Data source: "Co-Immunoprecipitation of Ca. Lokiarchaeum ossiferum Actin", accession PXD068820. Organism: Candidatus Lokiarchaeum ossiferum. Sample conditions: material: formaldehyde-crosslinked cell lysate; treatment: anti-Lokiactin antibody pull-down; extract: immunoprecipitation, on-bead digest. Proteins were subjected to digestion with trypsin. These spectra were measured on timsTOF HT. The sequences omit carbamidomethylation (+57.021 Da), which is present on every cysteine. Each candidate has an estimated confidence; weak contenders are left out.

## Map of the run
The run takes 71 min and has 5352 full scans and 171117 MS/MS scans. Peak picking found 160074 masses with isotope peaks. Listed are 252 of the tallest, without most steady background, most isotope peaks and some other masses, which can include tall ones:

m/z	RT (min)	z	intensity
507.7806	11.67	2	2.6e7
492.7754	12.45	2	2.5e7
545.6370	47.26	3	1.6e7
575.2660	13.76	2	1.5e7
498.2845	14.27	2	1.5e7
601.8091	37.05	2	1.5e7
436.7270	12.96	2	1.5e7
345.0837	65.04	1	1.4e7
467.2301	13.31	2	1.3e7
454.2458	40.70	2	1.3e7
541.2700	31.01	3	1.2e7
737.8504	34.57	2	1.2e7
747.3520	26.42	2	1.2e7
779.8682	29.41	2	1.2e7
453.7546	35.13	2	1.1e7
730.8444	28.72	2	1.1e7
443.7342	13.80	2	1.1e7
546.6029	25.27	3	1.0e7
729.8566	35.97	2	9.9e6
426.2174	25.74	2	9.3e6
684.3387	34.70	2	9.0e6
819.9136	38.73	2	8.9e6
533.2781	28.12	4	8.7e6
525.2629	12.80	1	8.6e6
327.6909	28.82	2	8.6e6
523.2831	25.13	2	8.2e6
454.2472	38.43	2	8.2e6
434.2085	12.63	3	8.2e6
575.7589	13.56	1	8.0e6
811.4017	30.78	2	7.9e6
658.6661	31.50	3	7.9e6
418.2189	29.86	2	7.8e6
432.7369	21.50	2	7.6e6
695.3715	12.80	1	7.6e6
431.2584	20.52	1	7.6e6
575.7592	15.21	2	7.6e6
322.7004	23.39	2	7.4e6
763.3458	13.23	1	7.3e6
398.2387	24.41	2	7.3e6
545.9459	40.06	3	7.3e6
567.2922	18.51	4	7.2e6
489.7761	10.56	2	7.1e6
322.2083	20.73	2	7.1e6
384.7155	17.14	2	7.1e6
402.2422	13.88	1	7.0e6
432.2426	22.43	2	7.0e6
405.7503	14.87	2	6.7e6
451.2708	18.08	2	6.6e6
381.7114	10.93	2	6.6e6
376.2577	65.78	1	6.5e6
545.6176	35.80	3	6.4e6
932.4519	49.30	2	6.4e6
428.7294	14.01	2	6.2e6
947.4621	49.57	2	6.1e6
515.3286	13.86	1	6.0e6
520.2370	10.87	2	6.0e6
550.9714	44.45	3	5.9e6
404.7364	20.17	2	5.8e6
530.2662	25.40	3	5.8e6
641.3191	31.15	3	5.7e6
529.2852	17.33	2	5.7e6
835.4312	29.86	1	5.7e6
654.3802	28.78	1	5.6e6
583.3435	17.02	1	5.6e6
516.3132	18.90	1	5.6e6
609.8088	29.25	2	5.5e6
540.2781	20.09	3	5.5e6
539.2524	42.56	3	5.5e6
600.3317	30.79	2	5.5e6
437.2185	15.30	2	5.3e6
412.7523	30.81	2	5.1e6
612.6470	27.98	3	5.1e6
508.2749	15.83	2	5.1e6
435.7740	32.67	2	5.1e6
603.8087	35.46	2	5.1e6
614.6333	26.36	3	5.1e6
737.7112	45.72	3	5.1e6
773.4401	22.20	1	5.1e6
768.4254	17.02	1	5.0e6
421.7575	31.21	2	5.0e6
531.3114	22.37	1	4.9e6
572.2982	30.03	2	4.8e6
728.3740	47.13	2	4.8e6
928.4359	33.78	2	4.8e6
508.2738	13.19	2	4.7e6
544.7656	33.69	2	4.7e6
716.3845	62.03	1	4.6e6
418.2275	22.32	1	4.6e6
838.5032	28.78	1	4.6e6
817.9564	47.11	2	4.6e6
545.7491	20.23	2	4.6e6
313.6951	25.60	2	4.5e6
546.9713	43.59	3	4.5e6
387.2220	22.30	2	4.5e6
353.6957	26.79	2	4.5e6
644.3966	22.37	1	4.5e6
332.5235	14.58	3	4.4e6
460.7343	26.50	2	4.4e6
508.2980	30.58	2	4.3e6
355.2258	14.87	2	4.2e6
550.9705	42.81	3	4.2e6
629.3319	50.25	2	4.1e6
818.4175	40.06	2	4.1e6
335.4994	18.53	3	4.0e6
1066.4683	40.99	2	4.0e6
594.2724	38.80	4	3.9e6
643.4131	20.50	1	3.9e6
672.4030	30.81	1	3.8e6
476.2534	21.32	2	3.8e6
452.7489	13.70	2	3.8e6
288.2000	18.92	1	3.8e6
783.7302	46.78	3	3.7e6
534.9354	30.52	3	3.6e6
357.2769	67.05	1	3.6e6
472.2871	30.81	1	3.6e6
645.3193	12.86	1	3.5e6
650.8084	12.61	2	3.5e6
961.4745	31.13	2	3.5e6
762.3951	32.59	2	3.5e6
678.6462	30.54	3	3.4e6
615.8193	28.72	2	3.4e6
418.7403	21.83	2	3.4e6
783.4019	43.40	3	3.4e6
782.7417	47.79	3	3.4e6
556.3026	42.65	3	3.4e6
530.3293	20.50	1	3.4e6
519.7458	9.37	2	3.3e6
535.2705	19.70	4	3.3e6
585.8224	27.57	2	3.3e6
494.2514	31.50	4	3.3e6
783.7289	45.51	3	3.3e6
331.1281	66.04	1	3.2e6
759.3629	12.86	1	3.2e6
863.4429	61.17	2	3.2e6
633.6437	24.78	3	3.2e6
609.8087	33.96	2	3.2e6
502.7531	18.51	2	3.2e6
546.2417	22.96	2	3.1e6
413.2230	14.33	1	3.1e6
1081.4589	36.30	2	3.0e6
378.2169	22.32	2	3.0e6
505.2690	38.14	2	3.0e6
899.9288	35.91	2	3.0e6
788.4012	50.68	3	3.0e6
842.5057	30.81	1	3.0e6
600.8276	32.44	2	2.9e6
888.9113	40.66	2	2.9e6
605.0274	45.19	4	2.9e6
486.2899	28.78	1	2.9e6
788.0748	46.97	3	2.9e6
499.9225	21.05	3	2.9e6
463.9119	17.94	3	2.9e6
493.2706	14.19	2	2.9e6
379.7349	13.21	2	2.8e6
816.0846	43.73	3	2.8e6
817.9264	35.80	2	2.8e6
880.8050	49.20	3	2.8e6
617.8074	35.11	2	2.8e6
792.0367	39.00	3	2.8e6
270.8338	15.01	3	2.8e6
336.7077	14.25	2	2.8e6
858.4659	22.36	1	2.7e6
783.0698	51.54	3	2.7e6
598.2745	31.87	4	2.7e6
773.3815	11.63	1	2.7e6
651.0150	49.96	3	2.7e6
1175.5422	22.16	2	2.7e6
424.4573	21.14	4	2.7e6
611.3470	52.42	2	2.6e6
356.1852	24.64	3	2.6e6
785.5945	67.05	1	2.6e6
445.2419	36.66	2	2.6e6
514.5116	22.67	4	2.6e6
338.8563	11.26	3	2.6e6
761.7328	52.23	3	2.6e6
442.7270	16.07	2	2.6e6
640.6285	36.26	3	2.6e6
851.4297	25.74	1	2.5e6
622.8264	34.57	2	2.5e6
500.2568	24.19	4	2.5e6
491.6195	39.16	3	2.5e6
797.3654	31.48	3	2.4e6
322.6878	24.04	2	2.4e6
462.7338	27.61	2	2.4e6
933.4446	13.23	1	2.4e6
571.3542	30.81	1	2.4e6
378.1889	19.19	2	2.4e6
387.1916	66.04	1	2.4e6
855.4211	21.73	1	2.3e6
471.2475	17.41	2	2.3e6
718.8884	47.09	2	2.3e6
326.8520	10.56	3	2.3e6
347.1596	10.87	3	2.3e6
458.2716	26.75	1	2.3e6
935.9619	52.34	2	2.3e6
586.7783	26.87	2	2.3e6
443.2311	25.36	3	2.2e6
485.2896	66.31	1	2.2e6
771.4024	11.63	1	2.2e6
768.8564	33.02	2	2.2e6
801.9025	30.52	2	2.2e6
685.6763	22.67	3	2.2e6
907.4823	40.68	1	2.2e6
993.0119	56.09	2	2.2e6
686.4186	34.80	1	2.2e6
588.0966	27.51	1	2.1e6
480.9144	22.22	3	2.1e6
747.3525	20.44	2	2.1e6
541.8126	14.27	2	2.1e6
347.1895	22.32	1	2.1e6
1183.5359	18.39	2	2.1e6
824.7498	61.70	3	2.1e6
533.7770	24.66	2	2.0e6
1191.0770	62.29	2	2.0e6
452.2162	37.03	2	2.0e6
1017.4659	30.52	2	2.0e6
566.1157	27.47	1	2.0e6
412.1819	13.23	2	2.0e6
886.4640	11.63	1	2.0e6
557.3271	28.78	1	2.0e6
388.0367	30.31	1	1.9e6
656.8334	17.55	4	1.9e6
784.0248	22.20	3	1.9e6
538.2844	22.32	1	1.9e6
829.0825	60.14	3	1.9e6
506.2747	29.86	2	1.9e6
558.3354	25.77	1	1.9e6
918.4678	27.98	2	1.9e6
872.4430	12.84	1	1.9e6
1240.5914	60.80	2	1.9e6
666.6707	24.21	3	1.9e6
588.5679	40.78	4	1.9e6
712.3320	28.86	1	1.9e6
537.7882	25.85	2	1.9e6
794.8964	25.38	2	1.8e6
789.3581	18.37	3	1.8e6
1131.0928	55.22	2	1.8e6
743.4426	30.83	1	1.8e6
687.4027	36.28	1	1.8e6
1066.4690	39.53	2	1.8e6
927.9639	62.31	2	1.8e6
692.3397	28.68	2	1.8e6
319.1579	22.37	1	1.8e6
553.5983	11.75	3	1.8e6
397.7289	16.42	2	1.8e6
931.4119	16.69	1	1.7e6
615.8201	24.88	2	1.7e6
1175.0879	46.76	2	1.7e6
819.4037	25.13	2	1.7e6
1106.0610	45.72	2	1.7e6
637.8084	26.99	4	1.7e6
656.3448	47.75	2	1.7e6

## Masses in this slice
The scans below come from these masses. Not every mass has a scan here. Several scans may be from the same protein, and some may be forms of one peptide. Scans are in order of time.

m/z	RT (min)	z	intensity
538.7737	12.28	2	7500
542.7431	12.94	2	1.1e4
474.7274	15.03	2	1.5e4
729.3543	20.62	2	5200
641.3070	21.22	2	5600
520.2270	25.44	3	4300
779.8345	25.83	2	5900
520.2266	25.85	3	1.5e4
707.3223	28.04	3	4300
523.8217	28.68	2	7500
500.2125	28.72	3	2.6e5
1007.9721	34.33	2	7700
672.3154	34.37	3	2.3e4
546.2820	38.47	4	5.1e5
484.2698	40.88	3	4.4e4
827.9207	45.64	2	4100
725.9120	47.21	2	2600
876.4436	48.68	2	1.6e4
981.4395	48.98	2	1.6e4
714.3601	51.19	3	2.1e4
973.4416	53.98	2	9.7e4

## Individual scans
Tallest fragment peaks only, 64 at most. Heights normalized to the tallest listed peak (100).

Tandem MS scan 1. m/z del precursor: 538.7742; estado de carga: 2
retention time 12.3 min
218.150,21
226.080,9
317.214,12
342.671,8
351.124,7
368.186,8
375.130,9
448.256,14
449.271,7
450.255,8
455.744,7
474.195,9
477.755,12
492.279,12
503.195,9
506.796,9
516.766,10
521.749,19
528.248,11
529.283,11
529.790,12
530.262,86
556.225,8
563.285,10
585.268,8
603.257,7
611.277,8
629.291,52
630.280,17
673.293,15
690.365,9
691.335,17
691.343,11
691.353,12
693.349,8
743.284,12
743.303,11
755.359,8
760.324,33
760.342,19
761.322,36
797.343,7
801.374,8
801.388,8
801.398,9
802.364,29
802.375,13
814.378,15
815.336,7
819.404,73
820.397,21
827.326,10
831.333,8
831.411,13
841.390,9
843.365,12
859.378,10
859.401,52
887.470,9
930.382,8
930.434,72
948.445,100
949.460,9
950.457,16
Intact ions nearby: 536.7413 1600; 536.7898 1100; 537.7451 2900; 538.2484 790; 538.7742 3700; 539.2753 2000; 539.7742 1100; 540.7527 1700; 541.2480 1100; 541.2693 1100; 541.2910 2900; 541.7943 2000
Rank 1: KEQQDMVAK
Conf.: 0.99
Protein: DZANK-type domain-containing protein (NEF87_000704, A0ABY6HPD2)
Ion assignments: [(218.150, "y2"), (317.214, "y3"), (375.130, "int QDM"), (448.256, "y4"), (503.195, "int QQDM"), (530.262, "parent-17^2"), (563.285, "y5"), (611.277, "b5-18"), (629.291, "b5"), (691.343, "y6"), (743.303, "b6-17"), (760.324, "b6"), (801.388, "y7-18"), (802.375, "y7-17"), (819.404, "y7"), (841.390, "b7-18"), (859.401, "b7"), (930.434, "b8"), (948.445, "y8")]

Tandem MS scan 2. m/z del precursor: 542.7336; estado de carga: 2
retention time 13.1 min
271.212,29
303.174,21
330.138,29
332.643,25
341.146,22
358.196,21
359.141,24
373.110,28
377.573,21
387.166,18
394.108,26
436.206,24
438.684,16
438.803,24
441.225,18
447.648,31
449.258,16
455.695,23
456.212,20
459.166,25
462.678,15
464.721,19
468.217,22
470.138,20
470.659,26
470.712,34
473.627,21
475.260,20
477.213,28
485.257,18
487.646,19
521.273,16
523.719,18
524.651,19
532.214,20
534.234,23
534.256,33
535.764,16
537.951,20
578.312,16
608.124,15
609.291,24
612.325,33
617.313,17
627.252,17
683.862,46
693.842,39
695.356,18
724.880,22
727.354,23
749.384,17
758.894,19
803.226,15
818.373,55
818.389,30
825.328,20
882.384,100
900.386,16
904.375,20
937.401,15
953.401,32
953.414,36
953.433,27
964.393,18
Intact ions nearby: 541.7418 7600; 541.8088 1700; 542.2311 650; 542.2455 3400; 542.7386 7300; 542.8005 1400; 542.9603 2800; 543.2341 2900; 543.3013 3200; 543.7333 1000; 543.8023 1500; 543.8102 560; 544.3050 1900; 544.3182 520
Rank 1: MASNQM[+15.9949]QMK
Conf.: 0.55
Other candidates: MASNQMQM[+15.9949]K (0.35)
Protein: DZANK-type domain-containing protein (NEF87_000704, A0ABY6HPD2)
Ion assignments, taking the likeliest candidate: [(332.643, "y5-17^2"), (477.213, "y8^2"), (532.214, "b5"), (882.384, "y7"), (953.414, "y8")]

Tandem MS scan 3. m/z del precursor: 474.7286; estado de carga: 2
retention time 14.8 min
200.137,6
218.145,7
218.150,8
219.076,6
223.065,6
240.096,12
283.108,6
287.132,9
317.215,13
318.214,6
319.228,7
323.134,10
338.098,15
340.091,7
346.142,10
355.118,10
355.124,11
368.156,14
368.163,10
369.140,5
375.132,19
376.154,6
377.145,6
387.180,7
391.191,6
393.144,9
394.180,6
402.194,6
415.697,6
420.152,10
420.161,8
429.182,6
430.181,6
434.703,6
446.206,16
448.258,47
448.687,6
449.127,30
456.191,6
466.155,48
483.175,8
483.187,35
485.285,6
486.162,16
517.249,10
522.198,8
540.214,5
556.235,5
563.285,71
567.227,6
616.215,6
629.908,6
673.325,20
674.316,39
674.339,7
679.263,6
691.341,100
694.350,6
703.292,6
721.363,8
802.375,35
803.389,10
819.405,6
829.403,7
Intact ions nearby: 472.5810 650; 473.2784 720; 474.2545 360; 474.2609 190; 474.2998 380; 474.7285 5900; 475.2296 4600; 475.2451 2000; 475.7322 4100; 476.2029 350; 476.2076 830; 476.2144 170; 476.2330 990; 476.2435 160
Against scan 1, this peptide measures about 128.09 Da lighter. Shared peaks include that scan's y2, y3, y4, y5, y6 and y7.
Rank 1: EQQDMVAK
Conf.: 0.99
Protein: DZANK-type domain-containing protein (NEF87_000704, A0ABY6HPD2)
Ion assignments: [(218.150, "y2"), (240.096, "b2-18"), (317.215, "y3"), (346.142, "int DMV"), (368.156, "b3-18"), (369.140, "b3-17"), (375.132, "int QDM"), (448.258, "y4"), (483.187, "b4-18"), (563.285, "y5"), (673.325, "y6-18"), (674.316, "y6-17"), (691.341, "y6"), (802.375, "y7-17"), (819.405, "y7")]

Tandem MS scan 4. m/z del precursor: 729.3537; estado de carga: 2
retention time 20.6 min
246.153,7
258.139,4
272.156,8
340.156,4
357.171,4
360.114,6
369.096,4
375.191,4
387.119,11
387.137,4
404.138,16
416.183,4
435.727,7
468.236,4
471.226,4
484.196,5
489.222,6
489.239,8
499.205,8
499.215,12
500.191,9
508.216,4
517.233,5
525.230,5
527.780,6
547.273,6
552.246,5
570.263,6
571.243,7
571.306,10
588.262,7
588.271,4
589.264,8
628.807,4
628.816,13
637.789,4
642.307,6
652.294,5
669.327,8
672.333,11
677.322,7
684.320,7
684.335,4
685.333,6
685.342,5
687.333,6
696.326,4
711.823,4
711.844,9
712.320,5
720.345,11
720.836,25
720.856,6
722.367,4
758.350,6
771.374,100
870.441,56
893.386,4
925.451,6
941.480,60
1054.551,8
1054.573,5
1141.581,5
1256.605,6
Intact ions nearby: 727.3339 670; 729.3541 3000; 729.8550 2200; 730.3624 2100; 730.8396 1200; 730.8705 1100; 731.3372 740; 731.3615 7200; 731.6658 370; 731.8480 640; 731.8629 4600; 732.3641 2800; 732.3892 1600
Rank 1: NSDSLAVSHTAEAR
Conf.: 0.99
Protein: histidine kinase (NEF87_004821, A0ABY6HYC7)
Ion assignments: [(246.153, "y2"), (375.191, "y3"), (387.119, "b4-17"), (404.138, "b4"), (435.727, "y8^2"), (499.215, "b5-18"), (500.191, "b5-17"), (517.233, "b5"), (527.780, "y10^2"), (547.273, "y5"), (570.263, "b6-18"), (571.243, "b6-17"), (571.306, "y11^2"), (588.262, "b6"), (628.816, "y12^2"), (642.307, "b13^2"), (669.327, "b7-18"), (672.333, "y13^2"), (684.335, "y6"), (687.333, "b7"), (720.345, "parent-18^2"), (720.836, "parent-17^2"), (771.374, "y7"), (870.441, "y8"), (941.480, "y9"), (1054.573, "y10"), (1141.581, "y11"), (1256.605, "y12")]

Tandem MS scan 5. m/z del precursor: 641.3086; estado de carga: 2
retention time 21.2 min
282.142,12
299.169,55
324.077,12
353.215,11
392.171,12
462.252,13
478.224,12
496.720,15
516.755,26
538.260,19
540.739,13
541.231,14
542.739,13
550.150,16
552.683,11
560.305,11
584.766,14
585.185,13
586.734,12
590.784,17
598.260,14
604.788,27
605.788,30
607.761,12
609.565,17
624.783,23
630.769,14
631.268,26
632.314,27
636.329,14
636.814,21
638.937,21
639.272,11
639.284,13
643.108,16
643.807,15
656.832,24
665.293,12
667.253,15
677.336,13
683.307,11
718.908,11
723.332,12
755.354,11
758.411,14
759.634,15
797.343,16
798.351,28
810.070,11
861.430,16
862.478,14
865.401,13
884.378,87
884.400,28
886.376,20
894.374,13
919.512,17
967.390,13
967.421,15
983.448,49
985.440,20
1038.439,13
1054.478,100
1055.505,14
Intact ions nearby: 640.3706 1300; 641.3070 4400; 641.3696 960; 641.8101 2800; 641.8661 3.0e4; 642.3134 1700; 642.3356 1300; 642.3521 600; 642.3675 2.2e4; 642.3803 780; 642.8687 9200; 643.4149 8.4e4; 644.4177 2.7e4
Rank 1: NIAVSTGSACSSK
Conf.: 0.90
Protein: Cysteine desulfurase IscS 2 (NEF87_000362, A0ABY6HNV5)
Ion assignments: [(282.142, "b3-17"), (299.169, "b3"), (632.314, "parent-18^2"), (639.272, "y6"), (797.343, "y8"), (884.378, "y9"), (983.448, "y10"), (1054.478, "y11")]

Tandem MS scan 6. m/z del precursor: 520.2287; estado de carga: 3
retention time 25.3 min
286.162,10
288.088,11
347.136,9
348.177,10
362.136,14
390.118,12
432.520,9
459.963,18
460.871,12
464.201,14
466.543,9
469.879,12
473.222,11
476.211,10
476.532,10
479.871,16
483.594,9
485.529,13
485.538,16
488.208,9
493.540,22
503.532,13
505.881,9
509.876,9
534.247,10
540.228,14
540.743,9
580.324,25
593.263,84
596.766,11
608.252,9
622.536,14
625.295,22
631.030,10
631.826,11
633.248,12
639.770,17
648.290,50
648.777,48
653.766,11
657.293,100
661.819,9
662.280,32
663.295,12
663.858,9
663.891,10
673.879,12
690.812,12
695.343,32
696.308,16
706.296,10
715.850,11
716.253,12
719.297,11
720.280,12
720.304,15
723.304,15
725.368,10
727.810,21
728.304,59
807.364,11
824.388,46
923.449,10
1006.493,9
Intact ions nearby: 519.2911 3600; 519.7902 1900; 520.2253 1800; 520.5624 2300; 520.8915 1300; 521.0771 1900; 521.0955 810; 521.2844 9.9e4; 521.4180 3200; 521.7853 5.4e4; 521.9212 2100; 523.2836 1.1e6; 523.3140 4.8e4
Rank 1: NMQDM[+15.9949]VEDYRNK
Conf.: 0.99
Protein: Keratin, type II cytoskeletal 1 (KRT1, P04264, Homo sapiens) (or a close relative), a common contaminant
Ion assignments: [(348.177, "y5^2"), (362.136, "int DM[+15.9949]V"), (580.324, "y4"), (593.263, "y9^2"), (625.295, "y10-64^2"), (648.290, "y10-18^2"), (648.777, "y10-17^2"), (657.293, "y10^2"), (695.343, "y5"), (807.364, "y6-17"), (824.388, "y6"), (923.449, "y7"), (1006.493, "y8-64")]

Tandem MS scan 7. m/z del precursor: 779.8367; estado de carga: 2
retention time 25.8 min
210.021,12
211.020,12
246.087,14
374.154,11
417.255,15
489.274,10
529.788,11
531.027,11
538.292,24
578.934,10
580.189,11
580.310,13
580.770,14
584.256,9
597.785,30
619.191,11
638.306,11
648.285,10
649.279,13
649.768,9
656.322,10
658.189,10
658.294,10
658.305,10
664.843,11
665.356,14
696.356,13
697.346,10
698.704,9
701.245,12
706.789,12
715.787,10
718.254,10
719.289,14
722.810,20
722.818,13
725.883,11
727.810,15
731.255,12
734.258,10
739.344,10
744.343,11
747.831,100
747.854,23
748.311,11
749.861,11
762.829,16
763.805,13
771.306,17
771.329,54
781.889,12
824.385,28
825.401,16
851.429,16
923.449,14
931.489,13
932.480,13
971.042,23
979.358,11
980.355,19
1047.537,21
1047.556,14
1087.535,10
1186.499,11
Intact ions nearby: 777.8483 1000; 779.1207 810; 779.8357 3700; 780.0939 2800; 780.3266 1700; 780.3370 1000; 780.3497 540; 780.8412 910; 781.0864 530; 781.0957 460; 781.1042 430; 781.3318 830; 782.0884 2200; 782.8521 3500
Rank 1: NMQDM[+15.9949]VEDYRNK
Conf.: 0.99
Protein: Keratin, type II cytoskeletal 1 (KRT1, P04264, Homo sapiens) (or a close relative), a common contaminant
Ion assignments: [(246.087, "b2"), (374.154, "b3"), (417.255, "y3"), (580.310, "y4"), (584.256, "y9-18^2"), (619.191, "b5-17"), (648.285, "y10-18^2"), (649.768, "b10^2"), (706.789, "b11^2"), (718.254, "b6-17"), (722.810, "y11^2"), (747.831, "parent-64^2"), (771.329, "parent-17^2"), (824.385, "y6"), (923.449, "y7"), (979.358, "b8")]

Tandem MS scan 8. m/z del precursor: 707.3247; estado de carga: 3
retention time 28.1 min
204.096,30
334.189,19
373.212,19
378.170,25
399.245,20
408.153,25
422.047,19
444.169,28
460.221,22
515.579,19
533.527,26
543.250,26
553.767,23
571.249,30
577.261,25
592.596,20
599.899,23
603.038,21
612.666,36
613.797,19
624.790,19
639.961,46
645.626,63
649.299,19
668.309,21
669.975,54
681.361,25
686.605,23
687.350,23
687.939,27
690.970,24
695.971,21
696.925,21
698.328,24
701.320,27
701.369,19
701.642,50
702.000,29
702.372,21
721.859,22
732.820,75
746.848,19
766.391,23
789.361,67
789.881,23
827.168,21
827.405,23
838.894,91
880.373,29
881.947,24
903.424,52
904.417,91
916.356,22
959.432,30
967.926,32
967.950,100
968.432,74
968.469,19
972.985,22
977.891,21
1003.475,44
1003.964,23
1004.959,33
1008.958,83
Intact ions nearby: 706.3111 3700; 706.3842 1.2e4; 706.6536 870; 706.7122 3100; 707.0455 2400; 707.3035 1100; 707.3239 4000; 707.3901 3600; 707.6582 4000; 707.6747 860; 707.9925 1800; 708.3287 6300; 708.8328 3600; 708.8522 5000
Rank 1: NAEEVLSERETEYHEER
Conf.: 0.90
Protein: histidine kinase (NEF87_004821, A0ABY6HYC7)
Ion assignments: [(444.169, "b4"), (543.250, "b5"), (624.790, "y9^2"), (701.320, "parent-18^3"), (701.642, "parent-17^3"), (732.820, "y11^2"), (789.361, "y12^2"), (838.894, "y13^2"), (903.424, "y14^2"), (959.432, "y15-17^2"), (967.950, "y15^2"), (1003.475, "y16^2")]

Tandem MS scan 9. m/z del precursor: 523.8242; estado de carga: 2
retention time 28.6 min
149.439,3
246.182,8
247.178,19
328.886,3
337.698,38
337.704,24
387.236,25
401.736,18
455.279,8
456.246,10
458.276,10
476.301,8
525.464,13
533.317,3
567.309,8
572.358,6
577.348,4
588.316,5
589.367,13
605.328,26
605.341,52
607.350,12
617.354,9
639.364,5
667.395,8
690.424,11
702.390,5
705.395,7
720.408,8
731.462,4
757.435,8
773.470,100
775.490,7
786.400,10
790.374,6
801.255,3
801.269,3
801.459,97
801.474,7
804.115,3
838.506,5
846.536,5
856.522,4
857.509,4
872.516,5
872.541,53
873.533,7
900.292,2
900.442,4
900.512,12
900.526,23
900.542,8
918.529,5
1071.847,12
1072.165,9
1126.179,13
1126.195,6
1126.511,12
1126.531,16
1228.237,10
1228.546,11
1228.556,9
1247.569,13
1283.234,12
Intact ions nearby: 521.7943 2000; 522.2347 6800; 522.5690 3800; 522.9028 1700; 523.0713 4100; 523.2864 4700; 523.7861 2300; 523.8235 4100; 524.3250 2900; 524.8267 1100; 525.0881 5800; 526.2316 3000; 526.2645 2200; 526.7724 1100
Rank 1: TVRTFPVVK
Conf.: 0.99
Ion assignments: [(246.182, "y2"), (458.276, "b4"), (577.348, "a5"), (588.316, "b5-17"), (589.367, "y5"), (605.341, "b5"), (690.424, "y6"), (702.390, "b6"), (773.470, "a7"), (801.459, "b7"), (846.536, "y7"), (872.541, "a8"), (900.526, "b8")]

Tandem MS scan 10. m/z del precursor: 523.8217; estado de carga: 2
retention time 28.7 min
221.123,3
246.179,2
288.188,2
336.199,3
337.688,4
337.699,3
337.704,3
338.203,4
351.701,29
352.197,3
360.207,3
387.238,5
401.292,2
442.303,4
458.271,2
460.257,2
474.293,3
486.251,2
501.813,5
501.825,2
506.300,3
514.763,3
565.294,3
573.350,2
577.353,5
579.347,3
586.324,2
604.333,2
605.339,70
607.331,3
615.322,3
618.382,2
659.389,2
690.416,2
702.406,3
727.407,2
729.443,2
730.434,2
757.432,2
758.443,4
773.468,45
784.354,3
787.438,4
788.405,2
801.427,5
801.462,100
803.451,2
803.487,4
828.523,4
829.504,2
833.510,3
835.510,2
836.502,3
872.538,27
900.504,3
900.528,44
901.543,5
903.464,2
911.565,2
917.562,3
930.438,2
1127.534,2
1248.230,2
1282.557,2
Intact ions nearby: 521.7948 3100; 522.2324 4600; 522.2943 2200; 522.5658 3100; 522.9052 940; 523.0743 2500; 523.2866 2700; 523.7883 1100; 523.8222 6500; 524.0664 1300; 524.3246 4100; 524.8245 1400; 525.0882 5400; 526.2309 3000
The same precursor as scan 9 and at about the same time. Recurring here: that scan's b4, b5, b6, b7, b8, y2 and y6.
Rank 1: TVRTFPVVK
Conf.: 0.99
Ion assignments: [(221.123, "b4-17^2"), (246.179, "y2"), (351.701, "b6^2"), (442.303, "y4"), (458.271, "b4"), (605.339, "b5"), (690.416, "y6"), (702.406, "b6"), (773.468, "a7"), (801.462, "b7"), (828.523, "y7-18"), (829.504, "y7-17"), (872.538, "a8"), (900.528, "b8")]

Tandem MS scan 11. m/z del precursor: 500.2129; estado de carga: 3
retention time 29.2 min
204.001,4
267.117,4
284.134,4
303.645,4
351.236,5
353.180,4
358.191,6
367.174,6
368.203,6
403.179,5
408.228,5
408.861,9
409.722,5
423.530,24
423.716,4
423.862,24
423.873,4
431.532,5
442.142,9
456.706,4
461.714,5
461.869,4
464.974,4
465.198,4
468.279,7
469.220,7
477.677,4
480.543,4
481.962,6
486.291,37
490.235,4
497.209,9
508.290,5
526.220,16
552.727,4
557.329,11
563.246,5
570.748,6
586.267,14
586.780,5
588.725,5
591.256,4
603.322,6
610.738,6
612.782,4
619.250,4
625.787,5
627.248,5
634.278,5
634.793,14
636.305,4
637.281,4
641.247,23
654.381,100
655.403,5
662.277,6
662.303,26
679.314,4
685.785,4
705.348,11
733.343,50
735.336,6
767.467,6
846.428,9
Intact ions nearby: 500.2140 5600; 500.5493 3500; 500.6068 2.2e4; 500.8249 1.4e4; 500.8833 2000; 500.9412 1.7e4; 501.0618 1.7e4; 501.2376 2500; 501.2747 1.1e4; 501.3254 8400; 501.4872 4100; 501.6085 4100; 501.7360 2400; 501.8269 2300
Rank 1: no reliable match

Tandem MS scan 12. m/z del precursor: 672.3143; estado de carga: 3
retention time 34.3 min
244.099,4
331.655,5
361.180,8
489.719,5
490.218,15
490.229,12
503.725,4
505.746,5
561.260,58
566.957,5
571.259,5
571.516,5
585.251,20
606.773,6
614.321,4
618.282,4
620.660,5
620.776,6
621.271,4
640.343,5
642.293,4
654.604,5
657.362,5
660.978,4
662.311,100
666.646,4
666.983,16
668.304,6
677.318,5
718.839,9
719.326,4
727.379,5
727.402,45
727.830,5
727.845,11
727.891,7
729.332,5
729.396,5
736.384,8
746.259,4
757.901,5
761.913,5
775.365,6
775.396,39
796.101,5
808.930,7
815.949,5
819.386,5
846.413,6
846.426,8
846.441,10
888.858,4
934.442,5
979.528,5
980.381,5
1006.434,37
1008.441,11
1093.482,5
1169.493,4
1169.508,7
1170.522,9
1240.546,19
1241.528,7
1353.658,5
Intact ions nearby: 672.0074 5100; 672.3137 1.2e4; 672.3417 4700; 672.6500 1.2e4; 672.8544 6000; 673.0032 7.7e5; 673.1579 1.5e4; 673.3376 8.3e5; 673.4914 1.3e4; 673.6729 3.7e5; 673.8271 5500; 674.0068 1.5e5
Rank 1: FIEKDEDEYALTAEGER
Conf.: 0.99
Protein: DZANK-type domain-containing protein (NEF87_000704, A0ABY6HPD2)
Ion assignments: [(331.655, "y6^2"), (361.180, "y3"), (490.229, "y4"), (503.725, "b8^2"), (561.260, "y5"), (585.251, "b9^2"), (618.282, "y11-18^2"), (620.776, "b10^2"), (662.311, "y6"), (666.646, "parent-17^3"), (668.304, "b11-18^2"), (677.318, "b11^2"), (718.839, "b12-18^2"), (719.326, "b12-17^2"), (727.845, "b12^2"), (775.396, "y7"), (846.426, "y8"), (934.442, "y16^2"), (1006.434, "b8"), (1169.493, "b9"), (1240.546, "b10")]

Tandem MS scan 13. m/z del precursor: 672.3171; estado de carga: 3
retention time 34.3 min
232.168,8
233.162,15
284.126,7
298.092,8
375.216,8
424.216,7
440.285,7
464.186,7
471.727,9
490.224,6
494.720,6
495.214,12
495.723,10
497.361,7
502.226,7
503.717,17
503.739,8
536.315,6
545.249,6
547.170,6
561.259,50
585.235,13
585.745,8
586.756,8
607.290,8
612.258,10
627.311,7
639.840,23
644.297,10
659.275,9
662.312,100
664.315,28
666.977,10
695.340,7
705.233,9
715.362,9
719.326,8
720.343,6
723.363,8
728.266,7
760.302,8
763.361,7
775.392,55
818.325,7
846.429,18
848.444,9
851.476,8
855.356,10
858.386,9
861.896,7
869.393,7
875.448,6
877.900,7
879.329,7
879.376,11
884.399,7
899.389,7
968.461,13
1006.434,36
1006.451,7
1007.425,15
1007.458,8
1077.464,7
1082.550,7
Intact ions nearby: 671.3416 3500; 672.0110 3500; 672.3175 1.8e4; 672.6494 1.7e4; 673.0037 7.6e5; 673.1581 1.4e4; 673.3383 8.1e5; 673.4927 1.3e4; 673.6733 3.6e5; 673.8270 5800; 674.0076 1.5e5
The same precursor as scan 12 and at about the same time. Shared peaks include that scan's b8, b8^2, y4, y5, y6, y7 and y8.
Rank 1: FIEKDEDEYALTAEGER
Conf.: 0.90
Protein: DZANK-type domain-containing protein (NEF87_000704, A0ABY6HPD2)
Ion assignments: [(233.162, "a2"), (490.224, "y4"), (494.720, "b8-18^2"), (495.214, "b8-17^2"), (503.717, "b8^2"), (561.259, "y5"), (612.258, "b10-17^2"), (644.297, "y6-18"), (662.312, "y6"), (719.326, "b12-17^2"), (763.361, "b13^2"), (775.392, "y7"), (846.429, "y8"), (869.393, "y15-17^2"), (877.900, "y15^2"), (1006.434, "b8")]

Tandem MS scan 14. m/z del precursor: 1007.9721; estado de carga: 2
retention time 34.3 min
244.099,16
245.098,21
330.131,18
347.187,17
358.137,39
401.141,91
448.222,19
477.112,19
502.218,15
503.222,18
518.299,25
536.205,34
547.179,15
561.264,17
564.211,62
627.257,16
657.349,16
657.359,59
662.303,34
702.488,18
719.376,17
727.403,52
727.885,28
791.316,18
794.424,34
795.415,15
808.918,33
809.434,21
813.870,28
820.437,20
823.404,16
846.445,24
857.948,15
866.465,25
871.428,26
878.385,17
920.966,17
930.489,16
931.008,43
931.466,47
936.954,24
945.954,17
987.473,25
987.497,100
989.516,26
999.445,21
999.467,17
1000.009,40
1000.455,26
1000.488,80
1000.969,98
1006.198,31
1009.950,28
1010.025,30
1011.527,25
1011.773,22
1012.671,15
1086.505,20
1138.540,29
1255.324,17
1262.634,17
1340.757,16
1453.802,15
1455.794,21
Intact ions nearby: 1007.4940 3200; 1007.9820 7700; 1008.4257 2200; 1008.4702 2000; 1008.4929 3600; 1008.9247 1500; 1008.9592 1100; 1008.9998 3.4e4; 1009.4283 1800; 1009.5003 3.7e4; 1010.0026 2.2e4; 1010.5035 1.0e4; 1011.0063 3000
Rank 1: FIEKDEDEYALTAEGER
Conf.: 0.90
Protein: DZANK-type domain-containing protein (NEF87_000704, A0ABY6HPD2)
Ion assignments: [(518.299, "b4"), (561.264, "y5"), (999.445, "parent-17^2"), (1138.540, "y10")]

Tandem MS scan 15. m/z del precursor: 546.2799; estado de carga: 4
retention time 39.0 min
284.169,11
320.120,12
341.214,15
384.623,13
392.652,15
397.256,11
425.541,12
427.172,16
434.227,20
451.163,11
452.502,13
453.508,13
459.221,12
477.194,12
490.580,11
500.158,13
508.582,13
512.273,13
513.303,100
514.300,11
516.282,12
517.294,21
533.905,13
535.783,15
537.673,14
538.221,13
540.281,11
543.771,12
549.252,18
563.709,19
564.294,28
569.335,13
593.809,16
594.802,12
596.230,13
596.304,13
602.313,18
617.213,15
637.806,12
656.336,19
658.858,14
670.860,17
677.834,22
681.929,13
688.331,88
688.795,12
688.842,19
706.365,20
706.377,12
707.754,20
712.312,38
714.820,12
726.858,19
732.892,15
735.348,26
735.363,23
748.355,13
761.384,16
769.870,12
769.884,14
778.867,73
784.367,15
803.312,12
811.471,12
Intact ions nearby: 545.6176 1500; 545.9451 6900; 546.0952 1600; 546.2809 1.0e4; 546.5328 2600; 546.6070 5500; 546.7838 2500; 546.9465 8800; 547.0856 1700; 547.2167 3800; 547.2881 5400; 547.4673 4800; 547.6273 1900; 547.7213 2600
Rank 1: KAEIALSDYQDHLEATIHK
Conf.: 0.99
Protein: histidine kinase (NEF87_004821, A0ABY6HYC7)
Ion assignments: [(284.169, "y2"), (397.256, "y3"), (490.580, "y12^3"), (513.303, "b5"), (569.335, "y5"), (596.304, "y10^2"), (677.834, "y11^2"), (735.348, "y12^2"), (769.870, "y13-18^2"), (778.867, "y13^2"), (811.471, "y7")]

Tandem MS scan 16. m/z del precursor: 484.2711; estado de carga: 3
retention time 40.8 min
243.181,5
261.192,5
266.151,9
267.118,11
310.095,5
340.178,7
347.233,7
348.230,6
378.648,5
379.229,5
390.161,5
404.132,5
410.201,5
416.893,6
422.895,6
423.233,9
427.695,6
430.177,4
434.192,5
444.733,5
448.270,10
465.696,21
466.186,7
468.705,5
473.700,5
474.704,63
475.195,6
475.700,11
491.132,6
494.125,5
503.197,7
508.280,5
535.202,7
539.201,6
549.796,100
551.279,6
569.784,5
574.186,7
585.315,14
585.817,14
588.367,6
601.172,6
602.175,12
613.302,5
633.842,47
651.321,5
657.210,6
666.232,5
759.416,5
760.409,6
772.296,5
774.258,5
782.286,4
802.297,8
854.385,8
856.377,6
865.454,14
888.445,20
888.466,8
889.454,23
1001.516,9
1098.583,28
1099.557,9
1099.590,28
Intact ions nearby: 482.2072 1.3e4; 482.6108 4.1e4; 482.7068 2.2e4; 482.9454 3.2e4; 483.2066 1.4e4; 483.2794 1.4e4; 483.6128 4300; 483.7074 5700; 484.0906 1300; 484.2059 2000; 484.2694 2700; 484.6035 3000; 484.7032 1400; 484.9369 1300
Rank 1: no confident match

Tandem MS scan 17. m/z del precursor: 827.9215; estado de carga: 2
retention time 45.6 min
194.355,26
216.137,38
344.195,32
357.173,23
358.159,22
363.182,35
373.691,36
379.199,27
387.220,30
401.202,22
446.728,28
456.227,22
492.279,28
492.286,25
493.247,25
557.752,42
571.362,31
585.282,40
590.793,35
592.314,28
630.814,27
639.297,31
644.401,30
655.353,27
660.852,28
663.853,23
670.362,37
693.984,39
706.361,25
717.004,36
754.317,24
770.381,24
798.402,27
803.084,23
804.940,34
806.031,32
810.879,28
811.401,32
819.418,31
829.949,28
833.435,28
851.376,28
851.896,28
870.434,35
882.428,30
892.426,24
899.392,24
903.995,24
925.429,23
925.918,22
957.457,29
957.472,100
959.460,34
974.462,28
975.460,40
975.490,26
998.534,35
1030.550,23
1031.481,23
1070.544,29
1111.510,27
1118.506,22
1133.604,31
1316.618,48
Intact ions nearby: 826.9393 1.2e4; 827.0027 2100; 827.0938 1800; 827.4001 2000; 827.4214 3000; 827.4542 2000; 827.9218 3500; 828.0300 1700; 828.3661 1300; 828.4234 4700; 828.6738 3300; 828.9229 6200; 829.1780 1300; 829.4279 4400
Rank 1: VQIEDISNTYIMTK
Conf.: 0.65
Protein: DZANK-type domain-containing protein (NEF87_000704, A0ABY6HPD2), if the peptide is right
Ion assignments: [(379.199, "y3"), (492.286, "y4"), (585.282, "b5"), (655.353, "y5"), (819.418, "parent-17^2"), (870.434, "y7"), (882.428, "b8-17"), (957.472, "y8"), (1070.544, "y9")]

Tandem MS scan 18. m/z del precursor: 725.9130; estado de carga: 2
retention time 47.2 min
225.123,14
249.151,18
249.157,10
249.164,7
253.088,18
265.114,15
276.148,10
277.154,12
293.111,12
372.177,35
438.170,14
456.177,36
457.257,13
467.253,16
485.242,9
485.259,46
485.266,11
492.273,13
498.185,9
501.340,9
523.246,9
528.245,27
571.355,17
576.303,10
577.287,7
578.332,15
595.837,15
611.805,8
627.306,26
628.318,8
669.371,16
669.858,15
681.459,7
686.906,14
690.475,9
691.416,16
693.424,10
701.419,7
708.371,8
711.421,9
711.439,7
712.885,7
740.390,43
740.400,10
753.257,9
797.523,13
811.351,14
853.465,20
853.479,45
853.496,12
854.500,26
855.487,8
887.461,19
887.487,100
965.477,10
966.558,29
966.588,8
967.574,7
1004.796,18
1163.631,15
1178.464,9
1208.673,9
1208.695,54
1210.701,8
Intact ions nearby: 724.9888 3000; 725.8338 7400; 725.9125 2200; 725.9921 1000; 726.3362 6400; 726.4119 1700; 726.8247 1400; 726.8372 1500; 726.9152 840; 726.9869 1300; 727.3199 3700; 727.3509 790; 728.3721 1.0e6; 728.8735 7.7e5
Rank 1: IEELLIIVHDEK
Conf.: 0.99
Protein: 30S ribosomal protein S9 (NEF87_004045, A0ABY6HW72)
Ion assignments: [(225.123, "b2-18"), (372.177, "b3"), (467.253, "b4-18"), (485.259, "b4"), (528.245, "y4"), (595.837, "y10-18^2"), (627.306, "y5"), (669.371, "y11^2"), (693.424, "b6-18"), (711.421, "b6"), (740.390, "y6"), (853.479, "y7"), (966.558, "y8"), (1208.695, "y10")]

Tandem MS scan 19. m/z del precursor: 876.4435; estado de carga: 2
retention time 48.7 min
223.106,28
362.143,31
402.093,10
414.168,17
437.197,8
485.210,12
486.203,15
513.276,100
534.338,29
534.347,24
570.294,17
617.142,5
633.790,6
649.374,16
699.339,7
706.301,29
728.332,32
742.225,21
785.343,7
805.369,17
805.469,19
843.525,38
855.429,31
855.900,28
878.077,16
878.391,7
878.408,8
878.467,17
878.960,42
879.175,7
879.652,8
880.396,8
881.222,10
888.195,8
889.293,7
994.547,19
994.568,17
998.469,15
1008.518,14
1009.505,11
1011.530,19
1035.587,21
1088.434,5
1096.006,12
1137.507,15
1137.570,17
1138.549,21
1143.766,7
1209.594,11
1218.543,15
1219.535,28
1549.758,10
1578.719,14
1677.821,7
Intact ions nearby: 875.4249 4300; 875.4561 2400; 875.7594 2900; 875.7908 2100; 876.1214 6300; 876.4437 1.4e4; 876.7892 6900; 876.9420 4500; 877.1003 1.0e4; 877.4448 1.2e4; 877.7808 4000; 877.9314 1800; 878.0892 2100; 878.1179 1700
Rank 1: SYYAIEGYRDIVFR
Conf.: 0.90
Protein: DZANK-type domain-containing protein (NEF87_000704, A0ABY6HPD2)
Ion assignments: [(223.106, "a2"), (414.168, "b3"), (485.210, "b4"), (513.276, "y8^2"), (534.338, "y4"), (649.374, "y5"), (805.469, "y6"), (1008.518, "y8-17"), (1137.570, "y9-17"), (1218.543, "b10")]

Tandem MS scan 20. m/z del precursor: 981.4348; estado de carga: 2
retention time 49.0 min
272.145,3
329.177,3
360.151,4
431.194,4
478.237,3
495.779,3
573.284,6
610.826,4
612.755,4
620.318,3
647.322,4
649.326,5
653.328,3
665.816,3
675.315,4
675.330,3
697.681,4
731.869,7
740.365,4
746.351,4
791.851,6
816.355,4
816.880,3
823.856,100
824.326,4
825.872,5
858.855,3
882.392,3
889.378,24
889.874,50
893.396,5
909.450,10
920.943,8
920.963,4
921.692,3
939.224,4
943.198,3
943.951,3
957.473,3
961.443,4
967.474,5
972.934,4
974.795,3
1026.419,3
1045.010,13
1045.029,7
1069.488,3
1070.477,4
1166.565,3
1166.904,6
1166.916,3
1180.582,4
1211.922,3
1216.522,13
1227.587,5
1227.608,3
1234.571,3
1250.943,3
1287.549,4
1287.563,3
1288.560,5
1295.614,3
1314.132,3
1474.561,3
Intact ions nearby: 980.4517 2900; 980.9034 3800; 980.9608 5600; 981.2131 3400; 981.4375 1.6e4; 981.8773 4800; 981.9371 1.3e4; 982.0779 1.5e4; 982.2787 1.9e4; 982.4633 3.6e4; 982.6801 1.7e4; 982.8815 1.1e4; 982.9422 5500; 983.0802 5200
Rank 1: AIMPDFAM[+15.9949]CPYCGTALK
Conf.: 0.90
Protein: DZANK-type domain-containing protein (NEF87_000704, A0ABY6HPD2)
Ion assignments: [(431.194, "int PDFA"), (647.322, "a6"), (649.326, "y6"), (675.315, "b6"), (746.351, "b7"), (791.851, "y14-64^2"), (823.856, "y14^2"), (889.378, "y15^2"), (889.874, "y15^2 iso1"), (893.396, "b8"), (909.450, "y8"), (972.934, "parent-17^2"), (1069.488, "y9"), (1216.522, "y10"), (1287.549, "y11"), (1288.560, "y11 iso1")]

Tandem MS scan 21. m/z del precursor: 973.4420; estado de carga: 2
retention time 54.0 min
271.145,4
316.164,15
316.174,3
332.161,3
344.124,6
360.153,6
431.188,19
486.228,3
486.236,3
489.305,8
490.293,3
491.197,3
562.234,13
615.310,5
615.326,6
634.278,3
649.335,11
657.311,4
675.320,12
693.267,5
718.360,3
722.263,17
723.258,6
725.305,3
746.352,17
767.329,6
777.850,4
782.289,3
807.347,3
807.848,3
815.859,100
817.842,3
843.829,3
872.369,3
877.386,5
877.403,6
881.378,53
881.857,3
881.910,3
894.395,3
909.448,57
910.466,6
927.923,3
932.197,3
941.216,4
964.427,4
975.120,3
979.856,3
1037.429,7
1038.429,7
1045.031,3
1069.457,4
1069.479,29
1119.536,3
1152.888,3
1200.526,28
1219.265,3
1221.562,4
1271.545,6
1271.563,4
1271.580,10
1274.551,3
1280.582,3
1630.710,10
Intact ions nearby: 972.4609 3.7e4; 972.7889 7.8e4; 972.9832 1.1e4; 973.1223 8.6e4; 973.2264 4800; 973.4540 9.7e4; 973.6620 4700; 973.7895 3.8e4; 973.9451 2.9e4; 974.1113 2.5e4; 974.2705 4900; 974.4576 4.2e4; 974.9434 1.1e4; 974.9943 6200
Compared with scan 20, the neutral mass is about 15.99 Da lighter. Shared peaks include that scan's b6, b7, y6, y8 and y9. Shifted by that mass, divided by the ion's charge: that scan's b8 to 877.403, y10 to 1200.526, y11 to 1271.563, y14^2 to 815.859, y15^2 to 881.378.
Rank 1: AIMPDFAMCPYCGTALK
Conf.: 0.99
Protein: DZANK-type domain-containing protein (NEF87_000704, A0ABY6HPD2)
Ion assignments: [(489.305, "y5"), (491.197, "int MPDF"), (562.234, "int PDFAM"), (649.335, "y6"), (657.311, "b6-18"), (675.320, "b6"), (718.360, "a7"), (722.263, "int PDFAMC"), (746.352, "b7"), (767.329, "y13^2"), (807.347, "y14-17^2"), (807.848, "y14-17^2 iso1"), (815.859, "y14^2"), (872.369, "y15-18^2"), (877.403, "b8"), (881.378, "y15^2"), (909.448, "y8"), (964.427, "parent-18^2"), (1037.429, "b9"), (1038.429, "b9 iso1"), (1069.479, "y9"), (1200.526, "y10"), (1271.563, "y11"), (1630.710, "y14")]

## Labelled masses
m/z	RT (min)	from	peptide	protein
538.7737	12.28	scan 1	KEQQDMVAK	DZANK-type domain-containing protein (A0ABY6HPD2)
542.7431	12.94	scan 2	MASNQM[+15.9949]QMK (site uncertain)	DZANK-type domain-containing protein (A0ABY6HPD2)
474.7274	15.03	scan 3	EQQDMVAK	DZANK-type domain-containing protein (A0ABY6HPD2)
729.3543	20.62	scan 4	NSDSLAVSHTAEAR	histidine kinase (A0ABY6HYC7)
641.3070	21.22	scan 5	NIAVSTGSACSSK	Cysteine desulfurase IscS 2 (A0ABY6HNV5)
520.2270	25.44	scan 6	NMQDM[+15.9949]VEDYRNK	KRT1 of Homo sapiens (or a close relative), a contaminant
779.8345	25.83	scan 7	NMQDM[+15.9949]VEDYRNK	KRT1 of Homo sapiens (or a close relative), a contaminant
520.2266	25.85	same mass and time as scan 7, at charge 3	NMQDM[+15.9949]VEDYRNK	KRT1 of Homo sapiens (or a close relative), a contaminant
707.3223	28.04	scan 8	NAEEVLSERETEYHEER	histidine kinase (A0ABY6HYC7)
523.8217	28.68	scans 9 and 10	TVRTFPVVK	-
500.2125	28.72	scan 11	no label	-
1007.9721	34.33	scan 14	FIEKDEDEYALTAEGER	DZANK-type domain-containing protein (A0ABY6HPD2)
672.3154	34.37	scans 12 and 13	FIEKDEDEYALTAEGER	DZANK-type domain-containing protein (A0ABY6HPD2)
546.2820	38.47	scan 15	KAEIALSDYQDHLEATIHK	histidine kinase (A0ABY6HYC7)
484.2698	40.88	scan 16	no label	-
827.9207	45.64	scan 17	VQIEDISNTYIMTK (uncertain)	DZANK-type domain-containing protein (A0ABY6HPD2), if the peptide is right
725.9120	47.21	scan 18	IEELLIIVHDEK	30S ribosomal protein S9 (A0ABY6HW72)
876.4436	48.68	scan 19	SYYAIEGYRDIVFR	DZANK-type domain-containing protein (A0ABY6HPD2)
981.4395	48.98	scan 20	AIMPDFAM[+15.9949]CPYCGTALK	DZANK-type domain-containing protein (A0ABY6HPD2)
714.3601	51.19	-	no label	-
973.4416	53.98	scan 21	AIMPDFAMCPYCGTALK	DZANK-type domain-containing protein (A0ABY6HPD2)

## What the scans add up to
- Scans 1, 2, 3, 12, 13, 14, 19, 20 and 21: 6 peptides of DZANK-type domain-containing protein (NEF87_000704, A0ABY6HPD2). These scans cover residues 62-78, 85-107, 110-118 and 212-228 of its 252 residues. Scan 17 may belong here too.
- Scans 4, 8 and 15: 3 peptides of histidine kinase (NEF87_004821, A0ABY6HYC7). These scans cover residues 124-140, 261-279 and 669-682 of its 1295 residues.